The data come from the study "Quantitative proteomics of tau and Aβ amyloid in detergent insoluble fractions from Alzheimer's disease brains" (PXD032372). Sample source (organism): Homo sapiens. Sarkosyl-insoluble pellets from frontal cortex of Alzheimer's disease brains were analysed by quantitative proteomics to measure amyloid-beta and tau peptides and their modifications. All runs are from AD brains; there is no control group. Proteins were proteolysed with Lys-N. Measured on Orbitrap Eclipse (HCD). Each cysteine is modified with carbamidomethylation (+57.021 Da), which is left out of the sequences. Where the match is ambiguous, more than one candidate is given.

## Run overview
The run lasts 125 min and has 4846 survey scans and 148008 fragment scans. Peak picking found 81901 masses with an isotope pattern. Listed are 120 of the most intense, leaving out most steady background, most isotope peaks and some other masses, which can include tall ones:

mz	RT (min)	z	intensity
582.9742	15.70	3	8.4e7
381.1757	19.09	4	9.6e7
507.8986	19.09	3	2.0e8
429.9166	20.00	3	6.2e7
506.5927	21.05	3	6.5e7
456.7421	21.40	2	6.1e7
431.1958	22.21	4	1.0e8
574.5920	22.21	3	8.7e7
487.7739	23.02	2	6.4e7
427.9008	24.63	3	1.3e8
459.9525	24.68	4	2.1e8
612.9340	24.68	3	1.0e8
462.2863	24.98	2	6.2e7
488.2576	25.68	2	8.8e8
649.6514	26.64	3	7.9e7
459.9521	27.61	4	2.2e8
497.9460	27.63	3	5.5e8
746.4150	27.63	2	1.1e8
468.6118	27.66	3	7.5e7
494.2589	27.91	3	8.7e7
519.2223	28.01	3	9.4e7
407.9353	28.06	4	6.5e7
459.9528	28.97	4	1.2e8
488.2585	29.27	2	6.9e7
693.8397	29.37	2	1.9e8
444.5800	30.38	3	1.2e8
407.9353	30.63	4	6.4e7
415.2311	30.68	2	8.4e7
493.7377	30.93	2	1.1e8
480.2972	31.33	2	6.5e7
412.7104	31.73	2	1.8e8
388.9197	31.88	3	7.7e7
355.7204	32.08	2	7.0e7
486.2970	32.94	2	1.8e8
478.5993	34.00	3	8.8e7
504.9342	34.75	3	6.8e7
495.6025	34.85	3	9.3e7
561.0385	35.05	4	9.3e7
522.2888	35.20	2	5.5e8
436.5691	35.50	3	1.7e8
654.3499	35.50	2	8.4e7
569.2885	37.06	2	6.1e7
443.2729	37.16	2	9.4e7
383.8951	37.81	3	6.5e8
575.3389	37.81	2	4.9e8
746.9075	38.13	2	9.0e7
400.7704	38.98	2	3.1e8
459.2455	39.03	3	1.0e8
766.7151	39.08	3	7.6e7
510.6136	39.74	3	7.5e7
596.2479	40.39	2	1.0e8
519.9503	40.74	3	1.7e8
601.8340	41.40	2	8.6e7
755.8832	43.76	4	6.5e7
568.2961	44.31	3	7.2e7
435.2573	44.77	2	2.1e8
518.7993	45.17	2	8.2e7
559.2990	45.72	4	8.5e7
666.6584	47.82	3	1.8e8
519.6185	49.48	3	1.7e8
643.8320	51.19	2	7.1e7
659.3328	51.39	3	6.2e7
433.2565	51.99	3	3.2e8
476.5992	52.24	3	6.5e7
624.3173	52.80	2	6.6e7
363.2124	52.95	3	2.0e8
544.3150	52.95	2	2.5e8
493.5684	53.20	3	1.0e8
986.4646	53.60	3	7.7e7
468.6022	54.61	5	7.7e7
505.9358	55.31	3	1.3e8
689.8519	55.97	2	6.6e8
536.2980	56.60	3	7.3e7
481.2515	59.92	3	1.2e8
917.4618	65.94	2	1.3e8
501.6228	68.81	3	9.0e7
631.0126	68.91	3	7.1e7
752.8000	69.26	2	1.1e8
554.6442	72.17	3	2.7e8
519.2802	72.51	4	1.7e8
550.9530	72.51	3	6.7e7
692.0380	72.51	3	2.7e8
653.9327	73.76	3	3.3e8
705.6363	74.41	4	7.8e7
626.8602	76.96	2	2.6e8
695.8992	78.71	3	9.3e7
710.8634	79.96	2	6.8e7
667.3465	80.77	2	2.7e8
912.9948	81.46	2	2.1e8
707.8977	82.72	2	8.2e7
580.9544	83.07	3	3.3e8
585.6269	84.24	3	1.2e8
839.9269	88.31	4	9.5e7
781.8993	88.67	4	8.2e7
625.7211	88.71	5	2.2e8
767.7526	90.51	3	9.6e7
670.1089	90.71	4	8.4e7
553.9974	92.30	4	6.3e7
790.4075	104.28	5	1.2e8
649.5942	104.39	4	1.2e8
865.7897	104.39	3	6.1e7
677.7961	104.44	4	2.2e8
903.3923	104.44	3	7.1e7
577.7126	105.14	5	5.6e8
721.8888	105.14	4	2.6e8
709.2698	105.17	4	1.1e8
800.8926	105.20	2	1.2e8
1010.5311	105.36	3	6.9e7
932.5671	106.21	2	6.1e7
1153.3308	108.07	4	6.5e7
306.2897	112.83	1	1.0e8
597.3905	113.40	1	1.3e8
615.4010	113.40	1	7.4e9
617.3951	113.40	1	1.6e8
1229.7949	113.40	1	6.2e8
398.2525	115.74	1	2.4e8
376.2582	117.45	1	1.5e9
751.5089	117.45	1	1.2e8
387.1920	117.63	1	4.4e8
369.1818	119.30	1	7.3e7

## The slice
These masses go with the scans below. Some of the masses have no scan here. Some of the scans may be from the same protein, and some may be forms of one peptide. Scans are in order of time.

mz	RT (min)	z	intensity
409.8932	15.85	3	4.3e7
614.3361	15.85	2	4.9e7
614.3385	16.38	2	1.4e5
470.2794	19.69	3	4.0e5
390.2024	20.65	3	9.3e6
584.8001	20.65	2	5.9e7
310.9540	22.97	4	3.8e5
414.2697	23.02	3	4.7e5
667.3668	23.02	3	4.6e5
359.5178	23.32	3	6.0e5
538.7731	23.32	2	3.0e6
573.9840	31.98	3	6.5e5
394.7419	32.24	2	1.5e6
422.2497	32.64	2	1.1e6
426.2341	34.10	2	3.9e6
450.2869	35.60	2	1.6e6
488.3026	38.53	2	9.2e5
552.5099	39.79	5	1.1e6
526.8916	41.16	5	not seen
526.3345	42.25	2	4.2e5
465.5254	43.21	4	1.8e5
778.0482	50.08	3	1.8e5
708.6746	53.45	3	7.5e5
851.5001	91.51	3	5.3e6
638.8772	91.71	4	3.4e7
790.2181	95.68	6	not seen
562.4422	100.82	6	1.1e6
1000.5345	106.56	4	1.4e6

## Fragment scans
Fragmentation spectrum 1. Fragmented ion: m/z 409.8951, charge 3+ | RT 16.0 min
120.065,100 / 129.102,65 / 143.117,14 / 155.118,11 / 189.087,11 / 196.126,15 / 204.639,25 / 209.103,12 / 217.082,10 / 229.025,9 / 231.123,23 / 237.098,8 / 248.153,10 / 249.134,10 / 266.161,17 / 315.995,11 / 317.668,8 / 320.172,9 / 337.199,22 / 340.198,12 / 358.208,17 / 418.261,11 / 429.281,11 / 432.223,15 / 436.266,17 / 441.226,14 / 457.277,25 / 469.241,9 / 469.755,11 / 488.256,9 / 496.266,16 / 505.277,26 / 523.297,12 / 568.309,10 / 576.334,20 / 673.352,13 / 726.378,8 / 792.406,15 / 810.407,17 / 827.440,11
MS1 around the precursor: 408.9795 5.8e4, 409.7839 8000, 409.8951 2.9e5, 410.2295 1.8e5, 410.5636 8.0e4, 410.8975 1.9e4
Matched peaks:
mz,ion
120.065,y1
505.277,b10++
337.199,b3
576.334,y6
358.208,int GTKA
266.161,b2
436.266,b4
810.407,b8
496.266,b10-H2O++
792.406,y8
523.297,b5
209.103,int HA
469.755,b9++
189.087,int SE-CO
418.261,y4
217.082,int SE
248.153,b2-H2O
249.134,b2-NH3
320.172,b3-NH3
317.668,b6-H2O++
Peptide: KHAVSEGTKAVT
Confidence: near certain
Close rivals: none found

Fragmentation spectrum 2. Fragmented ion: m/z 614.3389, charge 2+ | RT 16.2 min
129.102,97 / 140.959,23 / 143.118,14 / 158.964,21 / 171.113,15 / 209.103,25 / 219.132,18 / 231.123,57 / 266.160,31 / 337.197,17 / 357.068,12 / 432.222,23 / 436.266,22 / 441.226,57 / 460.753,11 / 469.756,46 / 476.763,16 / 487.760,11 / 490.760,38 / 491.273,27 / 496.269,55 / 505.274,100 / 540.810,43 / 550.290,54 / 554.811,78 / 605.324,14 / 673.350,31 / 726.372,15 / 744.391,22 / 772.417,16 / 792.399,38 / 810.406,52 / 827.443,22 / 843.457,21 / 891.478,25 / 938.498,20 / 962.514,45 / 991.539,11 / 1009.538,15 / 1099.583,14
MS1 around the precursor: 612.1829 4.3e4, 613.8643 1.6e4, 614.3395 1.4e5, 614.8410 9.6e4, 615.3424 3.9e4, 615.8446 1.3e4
The same neutral mass as scan 1, in a different charge state and at about the same time. The peaks in common include that scan's b2, b3, b4, b8, b9++, b10++ and y8.
Matched peaks:
mz,ion
505.274,b10++
554.811,b11++
496.269,b10-H2O++
550.290,y11++
810.406,b8
469.756,b9++
962.514,y10
792.399,y8
266.160,b2
891.478,y9
209.103,int HA
436.266,b4
938.498,b9
219.132,y2
337.197,b3
171.113,int AV
1009.538,b10
1099.583,y11
605.324,precursor-H2O++
143.118,int AV-CO
460.753,b9-H2O++
991.539,b10-H2O
Peptide: KHAVSEGTKAVT
Confidence: near certain
Close rivals: none found

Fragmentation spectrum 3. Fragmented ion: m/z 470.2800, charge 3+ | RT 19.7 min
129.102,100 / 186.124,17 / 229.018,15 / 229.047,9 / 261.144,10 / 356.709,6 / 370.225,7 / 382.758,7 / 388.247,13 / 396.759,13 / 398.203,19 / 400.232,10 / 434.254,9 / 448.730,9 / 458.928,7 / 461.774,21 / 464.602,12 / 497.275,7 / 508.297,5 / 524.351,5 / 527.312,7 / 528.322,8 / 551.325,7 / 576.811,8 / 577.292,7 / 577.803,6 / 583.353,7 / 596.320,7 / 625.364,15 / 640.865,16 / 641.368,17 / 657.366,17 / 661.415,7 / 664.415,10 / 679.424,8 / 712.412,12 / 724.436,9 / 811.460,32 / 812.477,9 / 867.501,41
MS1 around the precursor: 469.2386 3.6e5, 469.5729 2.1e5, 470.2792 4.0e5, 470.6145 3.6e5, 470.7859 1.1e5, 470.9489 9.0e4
Matched peaks:
mz,ion
867.501,y8
657.366,y6
641.368,y12++ isotope
640.865,y12++
464.602,precursor-NH3+++
400.232,y4
434.254,y8++
528.322,y5
583.353,y11++
Peptide: KDIGKPIEKGPRA
Confidence: near certain
Close rivals: none found

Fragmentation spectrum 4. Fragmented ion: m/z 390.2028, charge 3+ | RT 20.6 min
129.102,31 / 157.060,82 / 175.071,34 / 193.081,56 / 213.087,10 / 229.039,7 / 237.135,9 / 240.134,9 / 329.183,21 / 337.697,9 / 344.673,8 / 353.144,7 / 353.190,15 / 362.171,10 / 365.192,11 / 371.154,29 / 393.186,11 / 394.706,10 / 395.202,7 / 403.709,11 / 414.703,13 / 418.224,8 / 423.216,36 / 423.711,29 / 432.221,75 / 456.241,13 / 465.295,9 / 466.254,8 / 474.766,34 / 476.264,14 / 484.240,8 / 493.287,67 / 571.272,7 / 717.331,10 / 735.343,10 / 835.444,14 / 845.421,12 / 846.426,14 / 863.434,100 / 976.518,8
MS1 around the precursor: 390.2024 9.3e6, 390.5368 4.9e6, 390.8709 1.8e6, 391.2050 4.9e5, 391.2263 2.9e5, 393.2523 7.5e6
Matched peaks:
mz,ion
863.434,b8
432.221,b8++
493.287,b4
193.081,y2
423.216,b8-H2O++
175.071,y2-H2O
423.711,b8-NH3++
371.154,int PDTG
353.190,b6++
476.264,b4-NH3
835.444,a8
845.421,b8-H2O
403.709,b7++
365.192,int QVH
213.087,int PD
394.706,b7-H2O++
240.134,b2-NH3
237.135,int VH
465.295,a4
976.518,b9
344.673,b6-NH3++
484.240,int PDTGI
571.272,int PDTGIS
Peptide: KQVHPDTGISS
Confidence: near certain
Close rivals: none found

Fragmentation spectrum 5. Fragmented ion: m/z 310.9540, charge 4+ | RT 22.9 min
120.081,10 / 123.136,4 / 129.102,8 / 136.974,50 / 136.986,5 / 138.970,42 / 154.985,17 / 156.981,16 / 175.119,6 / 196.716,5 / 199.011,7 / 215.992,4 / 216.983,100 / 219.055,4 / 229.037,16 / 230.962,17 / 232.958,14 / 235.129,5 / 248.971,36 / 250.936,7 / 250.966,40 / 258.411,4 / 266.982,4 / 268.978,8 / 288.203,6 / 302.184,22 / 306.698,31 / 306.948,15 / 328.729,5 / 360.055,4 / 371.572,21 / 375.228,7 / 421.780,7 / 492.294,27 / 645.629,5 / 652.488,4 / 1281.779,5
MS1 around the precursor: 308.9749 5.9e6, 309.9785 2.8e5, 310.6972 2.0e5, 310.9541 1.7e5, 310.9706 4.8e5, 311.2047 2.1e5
Matched peaks:
mz,ion
306.698,precursor-NH3++++
371.572,y9+++
306.948,precursor-NH3++++ isotope
421.780,y7++
288.203,y2
175.119,y1
235.129,b4-NH3++
328.729,y5++
Peptide: KRNSVRLVIR
Confidence: very likely
Close rivals: none found

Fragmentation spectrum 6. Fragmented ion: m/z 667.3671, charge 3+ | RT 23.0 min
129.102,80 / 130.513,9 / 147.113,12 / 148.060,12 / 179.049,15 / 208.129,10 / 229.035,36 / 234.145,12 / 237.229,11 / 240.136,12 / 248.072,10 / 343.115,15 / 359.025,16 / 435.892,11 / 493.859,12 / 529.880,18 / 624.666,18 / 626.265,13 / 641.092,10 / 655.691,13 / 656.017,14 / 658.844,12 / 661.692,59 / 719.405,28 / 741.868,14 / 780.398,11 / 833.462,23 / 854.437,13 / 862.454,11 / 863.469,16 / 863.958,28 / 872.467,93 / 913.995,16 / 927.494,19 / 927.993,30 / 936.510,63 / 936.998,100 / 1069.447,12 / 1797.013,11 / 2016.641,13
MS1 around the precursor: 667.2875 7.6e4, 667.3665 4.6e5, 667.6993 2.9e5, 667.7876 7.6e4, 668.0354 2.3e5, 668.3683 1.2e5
Matched peaks:
mz,ion
872.467,y16++
129.102,y1-H2O
936.510,y17++
661.692,precursor-NH3+++
927.993,y17-NH3++
863.958,y16-NH3++
719.405,b13++
833.462,b15++
927.494,b17++
624.666,y17+++
863.469,y16-H2O++
234.145,y2
147.113,y1
240.136,b2-NH3
780.398,y14++
Peptide: KQAILAAQRRGEDVETSK
Confidence: very likely
Close rivals: none found

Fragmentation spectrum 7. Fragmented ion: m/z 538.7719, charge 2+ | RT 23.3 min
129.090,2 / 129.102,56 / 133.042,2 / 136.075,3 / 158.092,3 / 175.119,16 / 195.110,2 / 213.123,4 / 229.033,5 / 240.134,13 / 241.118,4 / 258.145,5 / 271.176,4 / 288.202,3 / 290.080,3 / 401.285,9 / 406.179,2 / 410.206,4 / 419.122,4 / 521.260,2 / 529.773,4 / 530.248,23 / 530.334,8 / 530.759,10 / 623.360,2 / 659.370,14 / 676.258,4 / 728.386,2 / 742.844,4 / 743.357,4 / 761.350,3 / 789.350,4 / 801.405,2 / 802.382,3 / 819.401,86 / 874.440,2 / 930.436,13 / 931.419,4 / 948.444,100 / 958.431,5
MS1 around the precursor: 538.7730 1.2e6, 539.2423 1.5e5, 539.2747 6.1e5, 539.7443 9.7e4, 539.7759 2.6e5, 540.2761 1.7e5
Matched peaks:
mz,ion
948.444,y7
819.401,y6
175.119,y1
659.370,y5
240.134,b2-H2O
930.436,y7-H2O
401.285,y3
530.334,y4
258.145,b2
419.122,int ECE
241.118,b2-NH3
676.258,b5
931.419,y7-NH3
410.206,y6++
271.176,y2-NH3
789.350,b6
288.202,y2
158.092,y1-NH3
761.350,a6
802.382,y6-NH3
290.080,int EC
133.042,C(cam) immonium
Peptide: KECEEIIR
Confidence: near certain
Close rivals: none found

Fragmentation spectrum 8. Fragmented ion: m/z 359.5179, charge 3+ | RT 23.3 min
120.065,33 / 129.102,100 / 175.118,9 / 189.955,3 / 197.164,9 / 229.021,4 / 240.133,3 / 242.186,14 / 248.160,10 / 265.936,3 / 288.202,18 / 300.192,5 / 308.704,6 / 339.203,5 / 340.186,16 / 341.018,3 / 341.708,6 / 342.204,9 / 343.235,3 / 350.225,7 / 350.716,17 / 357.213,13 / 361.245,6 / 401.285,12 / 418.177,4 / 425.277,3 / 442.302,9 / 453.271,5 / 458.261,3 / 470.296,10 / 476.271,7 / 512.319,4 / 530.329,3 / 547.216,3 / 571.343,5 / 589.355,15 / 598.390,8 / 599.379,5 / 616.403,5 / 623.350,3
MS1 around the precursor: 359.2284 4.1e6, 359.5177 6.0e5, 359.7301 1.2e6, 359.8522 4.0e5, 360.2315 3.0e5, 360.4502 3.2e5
Same neutral mass as scan 7, in a different charge state and at about the same time. The peaks in common include scan 7's y1, y2, y3 and y4.
Matched peaks:
mz,ion
288.202,y2
401.285,y3
175.118,y1
418.177,b3
512.319,y4-H2O
547.216,b4
240.133,b2-H2O
530.329,y4
Peptide: KECEEIIR
Confidence: very likely
Close rivals: none found

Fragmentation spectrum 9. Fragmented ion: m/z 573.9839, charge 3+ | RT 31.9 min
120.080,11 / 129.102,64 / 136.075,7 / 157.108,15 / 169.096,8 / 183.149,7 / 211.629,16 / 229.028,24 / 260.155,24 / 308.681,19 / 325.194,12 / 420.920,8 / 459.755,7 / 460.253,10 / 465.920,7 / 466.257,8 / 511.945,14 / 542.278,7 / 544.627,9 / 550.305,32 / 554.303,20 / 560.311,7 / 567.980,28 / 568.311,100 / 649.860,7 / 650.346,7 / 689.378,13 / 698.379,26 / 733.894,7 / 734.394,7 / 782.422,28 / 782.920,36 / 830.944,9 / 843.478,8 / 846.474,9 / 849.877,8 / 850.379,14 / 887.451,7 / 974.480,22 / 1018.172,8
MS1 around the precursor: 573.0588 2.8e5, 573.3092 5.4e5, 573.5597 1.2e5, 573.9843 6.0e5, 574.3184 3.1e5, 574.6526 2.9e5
Matched peaks:
mz,ion
568.311,precursor-NH3+++
782.920,y16++ isotope
782.422,y16++
567.980,precursor-H2O+++
698.379,y14++
260.155,b5++
974.480,y10-NH3
308.681,b6++
211.629,b4++
689.378,b14++
325.194,b3
460.253,int PAPPP
466.257,y14+++ isotope
169.096,y2-H2O
734.394,y15++ isotope
733.894,y15++
887.451,y9-NH3
649.860,y13++
136.075,Y immonium
465.920,y14+++
Peptide: RPAPPPISGGGYRARPA
Confidence: very likely
Close rivals: none found

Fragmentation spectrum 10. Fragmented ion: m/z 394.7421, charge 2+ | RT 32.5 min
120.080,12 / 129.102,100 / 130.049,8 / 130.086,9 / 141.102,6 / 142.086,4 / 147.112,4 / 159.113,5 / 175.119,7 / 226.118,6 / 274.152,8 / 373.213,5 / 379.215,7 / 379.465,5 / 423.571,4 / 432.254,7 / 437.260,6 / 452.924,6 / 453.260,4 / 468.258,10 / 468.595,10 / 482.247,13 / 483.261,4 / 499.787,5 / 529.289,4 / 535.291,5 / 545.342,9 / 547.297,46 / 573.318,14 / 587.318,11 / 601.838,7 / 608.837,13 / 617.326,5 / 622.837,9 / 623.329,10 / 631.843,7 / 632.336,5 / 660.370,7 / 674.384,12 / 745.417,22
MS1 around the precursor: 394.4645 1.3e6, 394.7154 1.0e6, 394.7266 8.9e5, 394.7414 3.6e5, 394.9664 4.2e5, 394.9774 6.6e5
Matched peaks:
mz,ion
547.297,y5
120.080,F immonium
274.152,y5++
660.370,y6
226.118,y3-H2O
Peptide: KIFRGAP
Confidence: long shot
Close rivals: none found

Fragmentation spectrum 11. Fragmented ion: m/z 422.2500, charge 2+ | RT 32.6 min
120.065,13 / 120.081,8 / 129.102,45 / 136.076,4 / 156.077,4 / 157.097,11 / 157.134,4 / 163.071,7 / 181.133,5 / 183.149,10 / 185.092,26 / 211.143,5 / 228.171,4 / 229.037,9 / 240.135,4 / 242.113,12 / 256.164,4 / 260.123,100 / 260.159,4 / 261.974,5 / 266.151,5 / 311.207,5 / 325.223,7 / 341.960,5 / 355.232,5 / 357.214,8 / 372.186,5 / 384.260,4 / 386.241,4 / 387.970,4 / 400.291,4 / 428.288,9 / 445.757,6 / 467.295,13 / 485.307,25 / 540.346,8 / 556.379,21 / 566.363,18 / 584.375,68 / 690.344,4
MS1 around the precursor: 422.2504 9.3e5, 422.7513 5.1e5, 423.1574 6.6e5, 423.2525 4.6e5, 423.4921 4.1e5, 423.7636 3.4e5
Matched peaks:
mz,ion
260.123,y3
584.375,b6
129.102,int VG-CO
185.092,int PS
485.307,b5
556.379,a6
566.363,b6-H2O
467.295,b5-H2O
242.113,y3-H2O
157.097,int VG
428.288,b4
357.214,int TVVG
163.071,y2
355.232,int VVGV
311.207,b3-H2O
256.164,int VVG
400.291,a4
Peptide: KTVVGVPSG
Confidence: near certain
Close rivals: none found

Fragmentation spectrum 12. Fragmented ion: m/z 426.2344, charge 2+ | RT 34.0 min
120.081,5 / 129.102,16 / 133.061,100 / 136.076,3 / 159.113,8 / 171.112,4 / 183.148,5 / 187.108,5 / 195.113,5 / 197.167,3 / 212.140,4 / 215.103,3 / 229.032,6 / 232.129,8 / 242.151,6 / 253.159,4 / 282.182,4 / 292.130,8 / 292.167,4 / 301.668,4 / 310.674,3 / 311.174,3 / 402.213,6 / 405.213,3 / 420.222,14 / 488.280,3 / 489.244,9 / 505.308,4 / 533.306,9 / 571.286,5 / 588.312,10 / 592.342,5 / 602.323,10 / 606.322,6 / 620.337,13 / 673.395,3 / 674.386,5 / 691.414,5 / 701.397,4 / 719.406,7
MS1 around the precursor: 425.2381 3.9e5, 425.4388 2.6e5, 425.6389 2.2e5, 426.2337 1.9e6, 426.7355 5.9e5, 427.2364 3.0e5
Matched peaks:
mz,ion
133.061,y1
420.222,b3
620.337,b5
602.323,b5-H2O
533.306,b4
159.113,int SV-CO
232.129,y2
292.130,int YQ
719.406,b6
242.151,int QI
402.213,b3-H2O
187.108,int SV
691.414,a6
592.342,a5
701.397,b6-H2O
301.668,b5-H2O++
292.167,b2
136.076,Y immonium
215.103,y2-NH3
405.213,int YQI
310.674,b5++
Peptide: KYQISVN
Confidence: very likely
Close rivals: none found

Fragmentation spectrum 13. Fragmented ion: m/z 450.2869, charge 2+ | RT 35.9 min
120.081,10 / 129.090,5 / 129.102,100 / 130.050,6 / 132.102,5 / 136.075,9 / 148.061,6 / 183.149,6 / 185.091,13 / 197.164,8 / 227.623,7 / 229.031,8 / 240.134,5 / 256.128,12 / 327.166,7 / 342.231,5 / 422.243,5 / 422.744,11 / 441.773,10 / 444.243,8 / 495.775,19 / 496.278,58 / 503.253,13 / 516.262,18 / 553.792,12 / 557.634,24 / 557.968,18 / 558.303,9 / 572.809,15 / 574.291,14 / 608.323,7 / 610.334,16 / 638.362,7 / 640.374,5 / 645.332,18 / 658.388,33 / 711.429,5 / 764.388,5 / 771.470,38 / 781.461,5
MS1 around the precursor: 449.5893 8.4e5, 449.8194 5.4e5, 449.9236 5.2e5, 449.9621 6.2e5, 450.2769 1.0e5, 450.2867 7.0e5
Matched peaks:
mz,ion
771.470,y7
658.388,y6
441.773,precursor-NH3++
132.102,y1
640.374,y6-H2O
Peptide: KIERAIGL
Confidence: likely
Close rivals: KLAGLLRE (long shot)

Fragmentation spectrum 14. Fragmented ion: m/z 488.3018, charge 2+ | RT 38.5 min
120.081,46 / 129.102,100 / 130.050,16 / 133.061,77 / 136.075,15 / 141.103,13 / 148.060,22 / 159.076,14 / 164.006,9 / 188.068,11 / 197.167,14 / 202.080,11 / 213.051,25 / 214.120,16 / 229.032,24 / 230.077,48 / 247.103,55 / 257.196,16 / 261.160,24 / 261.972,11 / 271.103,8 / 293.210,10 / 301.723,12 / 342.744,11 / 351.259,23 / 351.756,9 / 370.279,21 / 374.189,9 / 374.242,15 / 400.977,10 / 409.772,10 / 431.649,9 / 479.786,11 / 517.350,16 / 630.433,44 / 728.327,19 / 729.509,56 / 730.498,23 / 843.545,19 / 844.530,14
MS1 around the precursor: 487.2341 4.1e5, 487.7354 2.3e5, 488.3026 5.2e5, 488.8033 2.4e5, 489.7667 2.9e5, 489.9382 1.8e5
Matched peaks:
mz,ion
133.061,y1
729.509,b6
247.103,y2
230.077,y2-NH3
120.081,F immonium
630.433,b5
261.160,int LF
370.279,b3
843.545,b7
214.120,int VN
257.196,b2
517.350,b4
374.242,int LFL
479.786,precursor-NH3++
Peptide: KKLFLVNN
Confidence: near certain
Close rivals: none found

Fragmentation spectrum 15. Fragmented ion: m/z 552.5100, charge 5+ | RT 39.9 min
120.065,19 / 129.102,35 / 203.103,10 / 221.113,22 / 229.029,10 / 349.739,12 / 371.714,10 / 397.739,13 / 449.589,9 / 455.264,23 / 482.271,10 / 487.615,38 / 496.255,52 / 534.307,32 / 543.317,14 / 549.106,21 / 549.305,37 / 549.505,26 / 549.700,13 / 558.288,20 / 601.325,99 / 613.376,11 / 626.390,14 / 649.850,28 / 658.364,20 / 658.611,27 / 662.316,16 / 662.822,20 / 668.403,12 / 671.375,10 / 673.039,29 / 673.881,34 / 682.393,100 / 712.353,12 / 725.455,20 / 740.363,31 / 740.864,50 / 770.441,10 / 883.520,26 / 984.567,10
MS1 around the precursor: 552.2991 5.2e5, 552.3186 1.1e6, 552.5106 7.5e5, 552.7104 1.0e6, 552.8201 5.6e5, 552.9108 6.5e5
Matched peaks:
mz,ion
682.393,b12++
601.325,y12++
496.255,y10++
487.615,b13+++
549.305,int PPPISG
129.102,b2++
673.881,b12-NH3++
673.039,y20+++
649.850,y13++
455.264,b12+++
549.106,precursor-NH3^5
770.441,b14-H2O++
371.714,b6++
671.375,b5
Peptide: KKREEAPSLRPAPPPISGGGYRARPA
Confidence: very likely
Close rivals: none found
Probably mixed in: KSTPVIVSATT, charge 2, m/z 552.32; its peaks: y1 120.065, y2 221.113, b6 626.390, b7 725.455, b9 883.520, b10 984.567

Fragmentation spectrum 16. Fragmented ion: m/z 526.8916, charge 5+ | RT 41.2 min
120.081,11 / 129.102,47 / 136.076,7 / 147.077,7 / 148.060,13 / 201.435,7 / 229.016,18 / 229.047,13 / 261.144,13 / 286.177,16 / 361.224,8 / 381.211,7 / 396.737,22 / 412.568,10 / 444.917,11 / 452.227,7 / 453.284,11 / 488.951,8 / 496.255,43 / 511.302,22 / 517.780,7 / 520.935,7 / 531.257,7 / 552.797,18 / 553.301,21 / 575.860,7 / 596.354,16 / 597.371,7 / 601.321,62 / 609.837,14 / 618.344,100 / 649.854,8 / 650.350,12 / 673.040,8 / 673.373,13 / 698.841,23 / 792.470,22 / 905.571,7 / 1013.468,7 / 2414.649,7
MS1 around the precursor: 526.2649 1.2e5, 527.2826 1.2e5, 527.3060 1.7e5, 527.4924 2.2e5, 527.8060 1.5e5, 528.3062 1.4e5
Relative to scan 15, this peptide measures about 128.09 Da lighter. Recurring here: scan 15's y10++, y12++, y13++ and y20+++. Moved by the same mass, divided by the ion's charge: that scan's b12++ to 618.344 (b11++ here), b12+++ to 412.568 (b11+++ here), b13+++ to 444.917 (b12+++ here).
Matched peaks:
mz,ion
618.344,b11++
601.321,y12++
496.255,y10++
553.301,y11++ isotope
552.797,y11++
609.837,b11-NH3++
673.373,y20+++ isotope
650.350,y13++ isotope
444.917,b12+++
412.568,b11+++
673.040,y20+++
649.854,y13++
136.076,Y immonium
Peptide: KREEAPSLRPAPPPISGGGYRARPA
Confidence: very likely
Close rivals: none found

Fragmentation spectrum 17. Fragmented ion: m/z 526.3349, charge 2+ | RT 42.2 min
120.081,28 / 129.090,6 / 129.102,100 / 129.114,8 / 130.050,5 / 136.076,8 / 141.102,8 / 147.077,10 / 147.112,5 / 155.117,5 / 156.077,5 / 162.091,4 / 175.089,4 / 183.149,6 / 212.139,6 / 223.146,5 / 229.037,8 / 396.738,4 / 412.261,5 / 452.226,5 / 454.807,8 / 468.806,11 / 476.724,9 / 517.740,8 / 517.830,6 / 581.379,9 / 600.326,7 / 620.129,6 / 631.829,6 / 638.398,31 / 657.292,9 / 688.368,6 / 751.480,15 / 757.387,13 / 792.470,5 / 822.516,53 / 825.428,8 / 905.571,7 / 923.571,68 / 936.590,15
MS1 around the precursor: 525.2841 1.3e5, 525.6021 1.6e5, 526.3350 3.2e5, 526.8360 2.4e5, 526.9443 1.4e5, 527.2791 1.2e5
Matched peaks:
mz,ion
923.571,y9
822.516,y8
638.398,y6
751.480,y7
936.590,b9
468.806,b9++
581.379,y5
129.114,R immonium
905.571,y9-H2O
517.830,precursor-NH3++
212.139,b2-H2O
412.261,b8++
Peptide: KTALGPRVLP
Confidence: near certain
Close rivals: none found

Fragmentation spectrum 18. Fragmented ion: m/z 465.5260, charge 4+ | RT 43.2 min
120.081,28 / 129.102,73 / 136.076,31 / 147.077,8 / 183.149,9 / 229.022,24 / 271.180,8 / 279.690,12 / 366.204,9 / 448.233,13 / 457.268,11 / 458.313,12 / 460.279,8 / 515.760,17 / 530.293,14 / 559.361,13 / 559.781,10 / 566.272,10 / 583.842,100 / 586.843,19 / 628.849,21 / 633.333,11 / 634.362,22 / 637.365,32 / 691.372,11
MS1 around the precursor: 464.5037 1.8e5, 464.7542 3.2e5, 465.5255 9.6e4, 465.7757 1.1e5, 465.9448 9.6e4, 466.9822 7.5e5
Matched peaks:
mz,ion
637.365,y11++
628.849,y11-NH3++
586.843,b10++
530.293,b9++
559.361,y5
458.313,y4
457.268,b8-NH3++
271.180,y2-NH3
Peptide: KRSTITSREIQTAVRL
Confidence: very likely
Close rivals: none found

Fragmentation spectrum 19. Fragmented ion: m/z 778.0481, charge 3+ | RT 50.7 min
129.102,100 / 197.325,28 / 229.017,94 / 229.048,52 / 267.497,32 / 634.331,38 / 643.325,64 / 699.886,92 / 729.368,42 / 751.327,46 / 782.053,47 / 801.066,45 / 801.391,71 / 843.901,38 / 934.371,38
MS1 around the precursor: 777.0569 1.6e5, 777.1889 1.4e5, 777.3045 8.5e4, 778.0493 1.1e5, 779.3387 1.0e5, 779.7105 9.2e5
Matched peaks: no assignments
Peptide: no reliable match

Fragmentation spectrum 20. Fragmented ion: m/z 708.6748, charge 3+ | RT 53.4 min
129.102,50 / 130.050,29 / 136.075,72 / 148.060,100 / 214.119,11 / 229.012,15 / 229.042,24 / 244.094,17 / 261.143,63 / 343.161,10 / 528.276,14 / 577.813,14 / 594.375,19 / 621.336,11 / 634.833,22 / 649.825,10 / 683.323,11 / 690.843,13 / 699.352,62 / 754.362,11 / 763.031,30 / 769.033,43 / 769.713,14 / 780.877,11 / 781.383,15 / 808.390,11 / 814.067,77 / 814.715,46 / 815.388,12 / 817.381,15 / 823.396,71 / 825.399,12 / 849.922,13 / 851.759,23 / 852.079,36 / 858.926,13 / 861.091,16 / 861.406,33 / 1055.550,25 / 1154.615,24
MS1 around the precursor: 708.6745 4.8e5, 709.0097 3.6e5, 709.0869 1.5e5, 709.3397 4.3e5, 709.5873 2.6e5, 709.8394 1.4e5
Matched peaks:
mz,ion
148.060,y1
136.075,Y immonium
261.143,y2
699.352,b12++
130.050,y1-H2O
1055.550,b9
1154.615,b10
634.833,b11++
244.094,int NE
781.383,b13++ isotope
528.276,b9++
577.813,b10++
690.843,b12-NH3++
825.399,b7-NH3
815.388,b14-H2O++
780.877,b13++
214.119,int NV
343.161,int ENV
Peptide: KQVKDNENVVNEYSSELE
Confidence: very likely
Close rivals: none found

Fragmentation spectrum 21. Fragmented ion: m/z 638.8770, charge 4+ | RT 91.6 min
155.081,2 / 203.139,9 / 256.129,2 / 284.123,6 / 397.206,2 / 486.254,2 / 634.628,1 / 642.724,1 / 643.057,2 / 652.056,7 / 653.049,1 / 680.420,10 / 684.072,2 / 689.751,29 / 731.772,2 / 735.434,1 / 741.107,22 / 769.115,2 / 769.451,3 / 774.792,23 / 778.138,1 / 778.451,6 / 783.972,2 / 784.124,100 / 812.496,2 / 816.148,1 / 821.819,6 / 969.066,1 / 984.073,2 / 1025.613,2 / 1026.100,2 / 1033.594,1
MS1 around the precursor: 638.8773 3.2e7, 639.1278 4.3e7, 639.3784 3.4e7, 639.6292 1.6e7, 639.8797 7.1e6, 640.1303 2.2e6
Matched peaks:
mz,ion
784.124,b21+++
689.751,b18+++
741.107,b20+++
203.139,y2
652.056,b17+++
284.123,int PGE
821.819,b22+++
155.081,int PG
486.254,y5
1025.613,b18-NH3++
397.206,int LPGE
984.073,y18++
969.066,b17-NH3++
634.628,precursor-NH3++++
Peptide: KRSTITSREIQTAVRLLLPGELA
Confidence: very likely
Close rivals: none found

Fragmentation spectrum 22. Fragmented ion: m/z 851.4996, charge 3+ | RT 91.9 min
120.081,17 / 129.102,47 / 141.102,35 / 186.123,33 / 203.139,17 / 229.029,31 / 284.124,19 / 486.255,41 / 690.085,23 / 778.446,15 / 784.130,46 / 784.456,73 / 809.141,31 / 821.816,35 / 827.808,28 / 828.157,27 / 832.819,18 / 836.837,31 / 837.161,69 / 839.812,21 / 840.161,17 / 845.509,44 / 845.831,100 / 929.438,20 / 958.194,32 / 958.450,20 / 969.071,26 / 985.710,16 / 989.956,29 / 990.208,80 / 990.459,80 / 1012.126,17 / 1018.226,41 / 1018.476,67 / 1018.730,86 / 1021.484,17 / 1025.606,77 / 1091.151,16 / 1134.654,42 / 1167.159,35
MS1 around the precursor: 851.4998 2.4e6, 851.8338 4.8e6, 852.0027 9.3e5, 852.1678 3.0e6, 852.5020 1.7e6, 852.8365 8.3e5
Matched peaks:
mz,ion
845.831,precursor-NH3+++
1025.606,b18-NH3++
845.509,precursor-H2O+++
1134.654,y21++
486.255,y5
1167.159,b21-NH3++
969.071,b17-NH3++
284.124,int PGE
203.139,y2
1091.151,y20++
Peptide: KRSTITSREIQTAVRLLLPGELA
Confidence: toss-up
Close rivals: none found

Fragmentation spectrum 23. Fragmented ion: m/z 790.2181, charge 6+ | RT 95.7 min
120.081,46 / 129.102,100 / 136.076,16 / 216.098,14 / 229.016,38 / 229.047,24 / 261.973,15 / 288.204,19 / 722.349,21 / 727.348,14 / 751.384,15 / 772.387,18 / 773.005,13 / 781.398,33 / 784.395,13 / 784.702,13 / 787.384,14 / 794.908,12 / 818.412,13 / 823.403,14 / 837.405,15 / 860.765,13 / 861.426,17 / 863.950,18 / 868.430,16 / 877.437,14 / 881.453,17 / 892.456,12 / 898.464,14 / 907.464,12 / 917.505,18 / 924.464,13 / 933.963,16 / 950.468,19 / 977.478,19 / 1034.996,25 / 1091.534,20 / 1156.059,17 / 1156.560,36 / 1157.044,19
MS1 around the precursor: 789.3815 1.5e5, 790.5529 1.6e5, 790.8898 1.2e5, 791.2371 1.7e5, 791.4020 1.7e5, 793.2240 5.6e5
Matched peaks:
mz,ion
120.081,F immonium
1156.560,b20++
1034.996,y17++
1091.534,y18++
977.478,y16++
288.204,y2
861.426,y14-NH3++
1156.059,y19++
Peptide: KEEPPHREVPENETPVDTNLIELDTNDDDIVFEDFARQRL via the M+1 peak
Confidence: toss-up
Close rivals: KEEPPHREVPEN(+0.98)ETPVDTNLIELDTNDDDIVFEDFARQRL (long shot)

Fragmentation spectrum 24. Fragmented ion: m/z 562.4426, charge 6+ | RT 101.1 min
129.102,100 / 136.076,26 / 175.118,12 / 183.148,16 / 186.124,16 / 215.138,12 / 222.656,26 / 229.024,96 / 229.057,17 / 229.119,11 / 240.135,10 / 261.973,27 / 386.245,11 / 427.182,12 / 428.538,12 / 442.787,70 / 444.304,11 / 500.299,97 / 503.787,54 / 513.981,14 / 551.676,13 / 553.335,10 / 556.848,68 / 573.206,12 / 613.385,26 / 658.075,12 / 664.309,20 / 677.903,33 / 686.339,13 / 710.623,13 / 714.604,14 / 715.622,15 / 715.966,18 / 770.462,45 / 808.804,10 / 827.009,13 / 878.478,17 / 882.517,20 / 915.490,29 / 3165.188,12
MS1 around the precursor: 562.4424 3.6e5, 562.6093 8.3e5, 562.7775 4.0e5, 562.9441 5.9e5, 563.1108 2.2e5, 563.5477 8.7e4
Matched peaks: no assignments
Peptide: no confident match

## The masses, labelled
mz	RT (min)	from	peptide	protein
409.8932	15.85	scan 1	KHAVSEGTKAVT	H2BC5 (or a close relative)
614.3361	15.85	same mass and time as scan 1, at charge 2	KHAVSEGTKAVT	H2BC5 (or a close relative)
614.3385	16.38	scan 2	KHAVSEGTKAVT	H2BC5 (or a close relative)
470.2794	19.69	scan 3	KDIGKPIEKGPRA	EDF1
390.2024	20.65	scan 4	KQVHPDTGISS	H2BC5 (or a close relative)
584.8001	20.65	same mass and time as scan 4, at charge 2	KQVHPDTGISS	H2BC5 (or a close relative)
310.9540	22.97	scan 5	KRNSVRLVIR	ARRB1 (or a close relative)
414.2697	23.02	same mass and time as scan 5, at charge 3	KRNSVRLVIR	ARRB1 (or a close relative)
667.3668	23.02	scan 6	KQAILAAQRRGEDVETSK	EDF1
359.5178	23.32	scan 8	KECEEIIR	FGB
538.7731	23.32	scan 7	KECEEIIR	FGB
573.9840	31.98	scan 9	RPAPPPISGGGYRARPA	FGB
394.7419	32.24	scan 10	KIFRGAP (only a guess)	-
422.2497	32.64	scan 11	KTVVGVPSG	ZC2HC1A
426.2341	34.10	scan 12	KYQISVN	FGB
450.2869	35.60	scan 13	KIERAIGL (uncertain)	EDF1, if the peptide is right
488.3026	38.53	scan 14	KKLFLVNN	PPP1R7
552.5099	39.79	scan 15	KKREEAPSLRPAPPPISGGGYRARPA	FGB
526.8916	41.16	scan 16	KREEAPSLRPAPPPISGGGYRARPA	FGB
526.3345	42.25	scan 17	KTALGPRVLP	ASAP1
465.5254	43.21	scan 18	KRSTITSREIQTAVRL	H2BC5 (or a close relative)
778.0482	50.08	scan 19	unassigned	-
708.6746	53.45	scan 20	KQVKDNENVVNEYSSELE	FGB
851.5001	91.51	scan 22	KRSTITSREIQTAVRLLLPGELA (uncertain)	H2BC5 (or a close relative), if the peptide is right
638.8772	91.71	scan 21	KRSTITSREIQTAVRLLLPGELA	H2BC5 (or a close relative)
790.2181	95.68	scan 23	KEEPPHREVPENETPVDTNLIELDTNDDDIVFEDFARQRL via the M+1 peak (only a guess)	ARRB1, if the peptide is right
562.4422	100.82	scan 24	unassigned	-
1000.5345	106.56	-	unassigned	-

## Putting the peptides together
- Scans 1, 2, 4, 18 and 21: 4 peptides of Histone H2B type 1-D (H2BC5, P58876). These scans cover residues 47-57 and 86-120 of its 126 residues. Each could also come from a close relative. Scan 22 may belong here too.
- Scans 3 and 6: 2 peptides of Endothelial differentiation-related factor 1 (EDF1, O60869). These scans cover residues 25-42 and 135-147 of its 148 residues. Scan 13 may belong here too.
- Scans 7, 8, 9, 12, 15, 16 and 20: 6 peptides of Fibrinogen beta chain (FGB, P02675). These scans cover residues 51-76, 160-177, 239-246 and 367-373 of its 491 residues.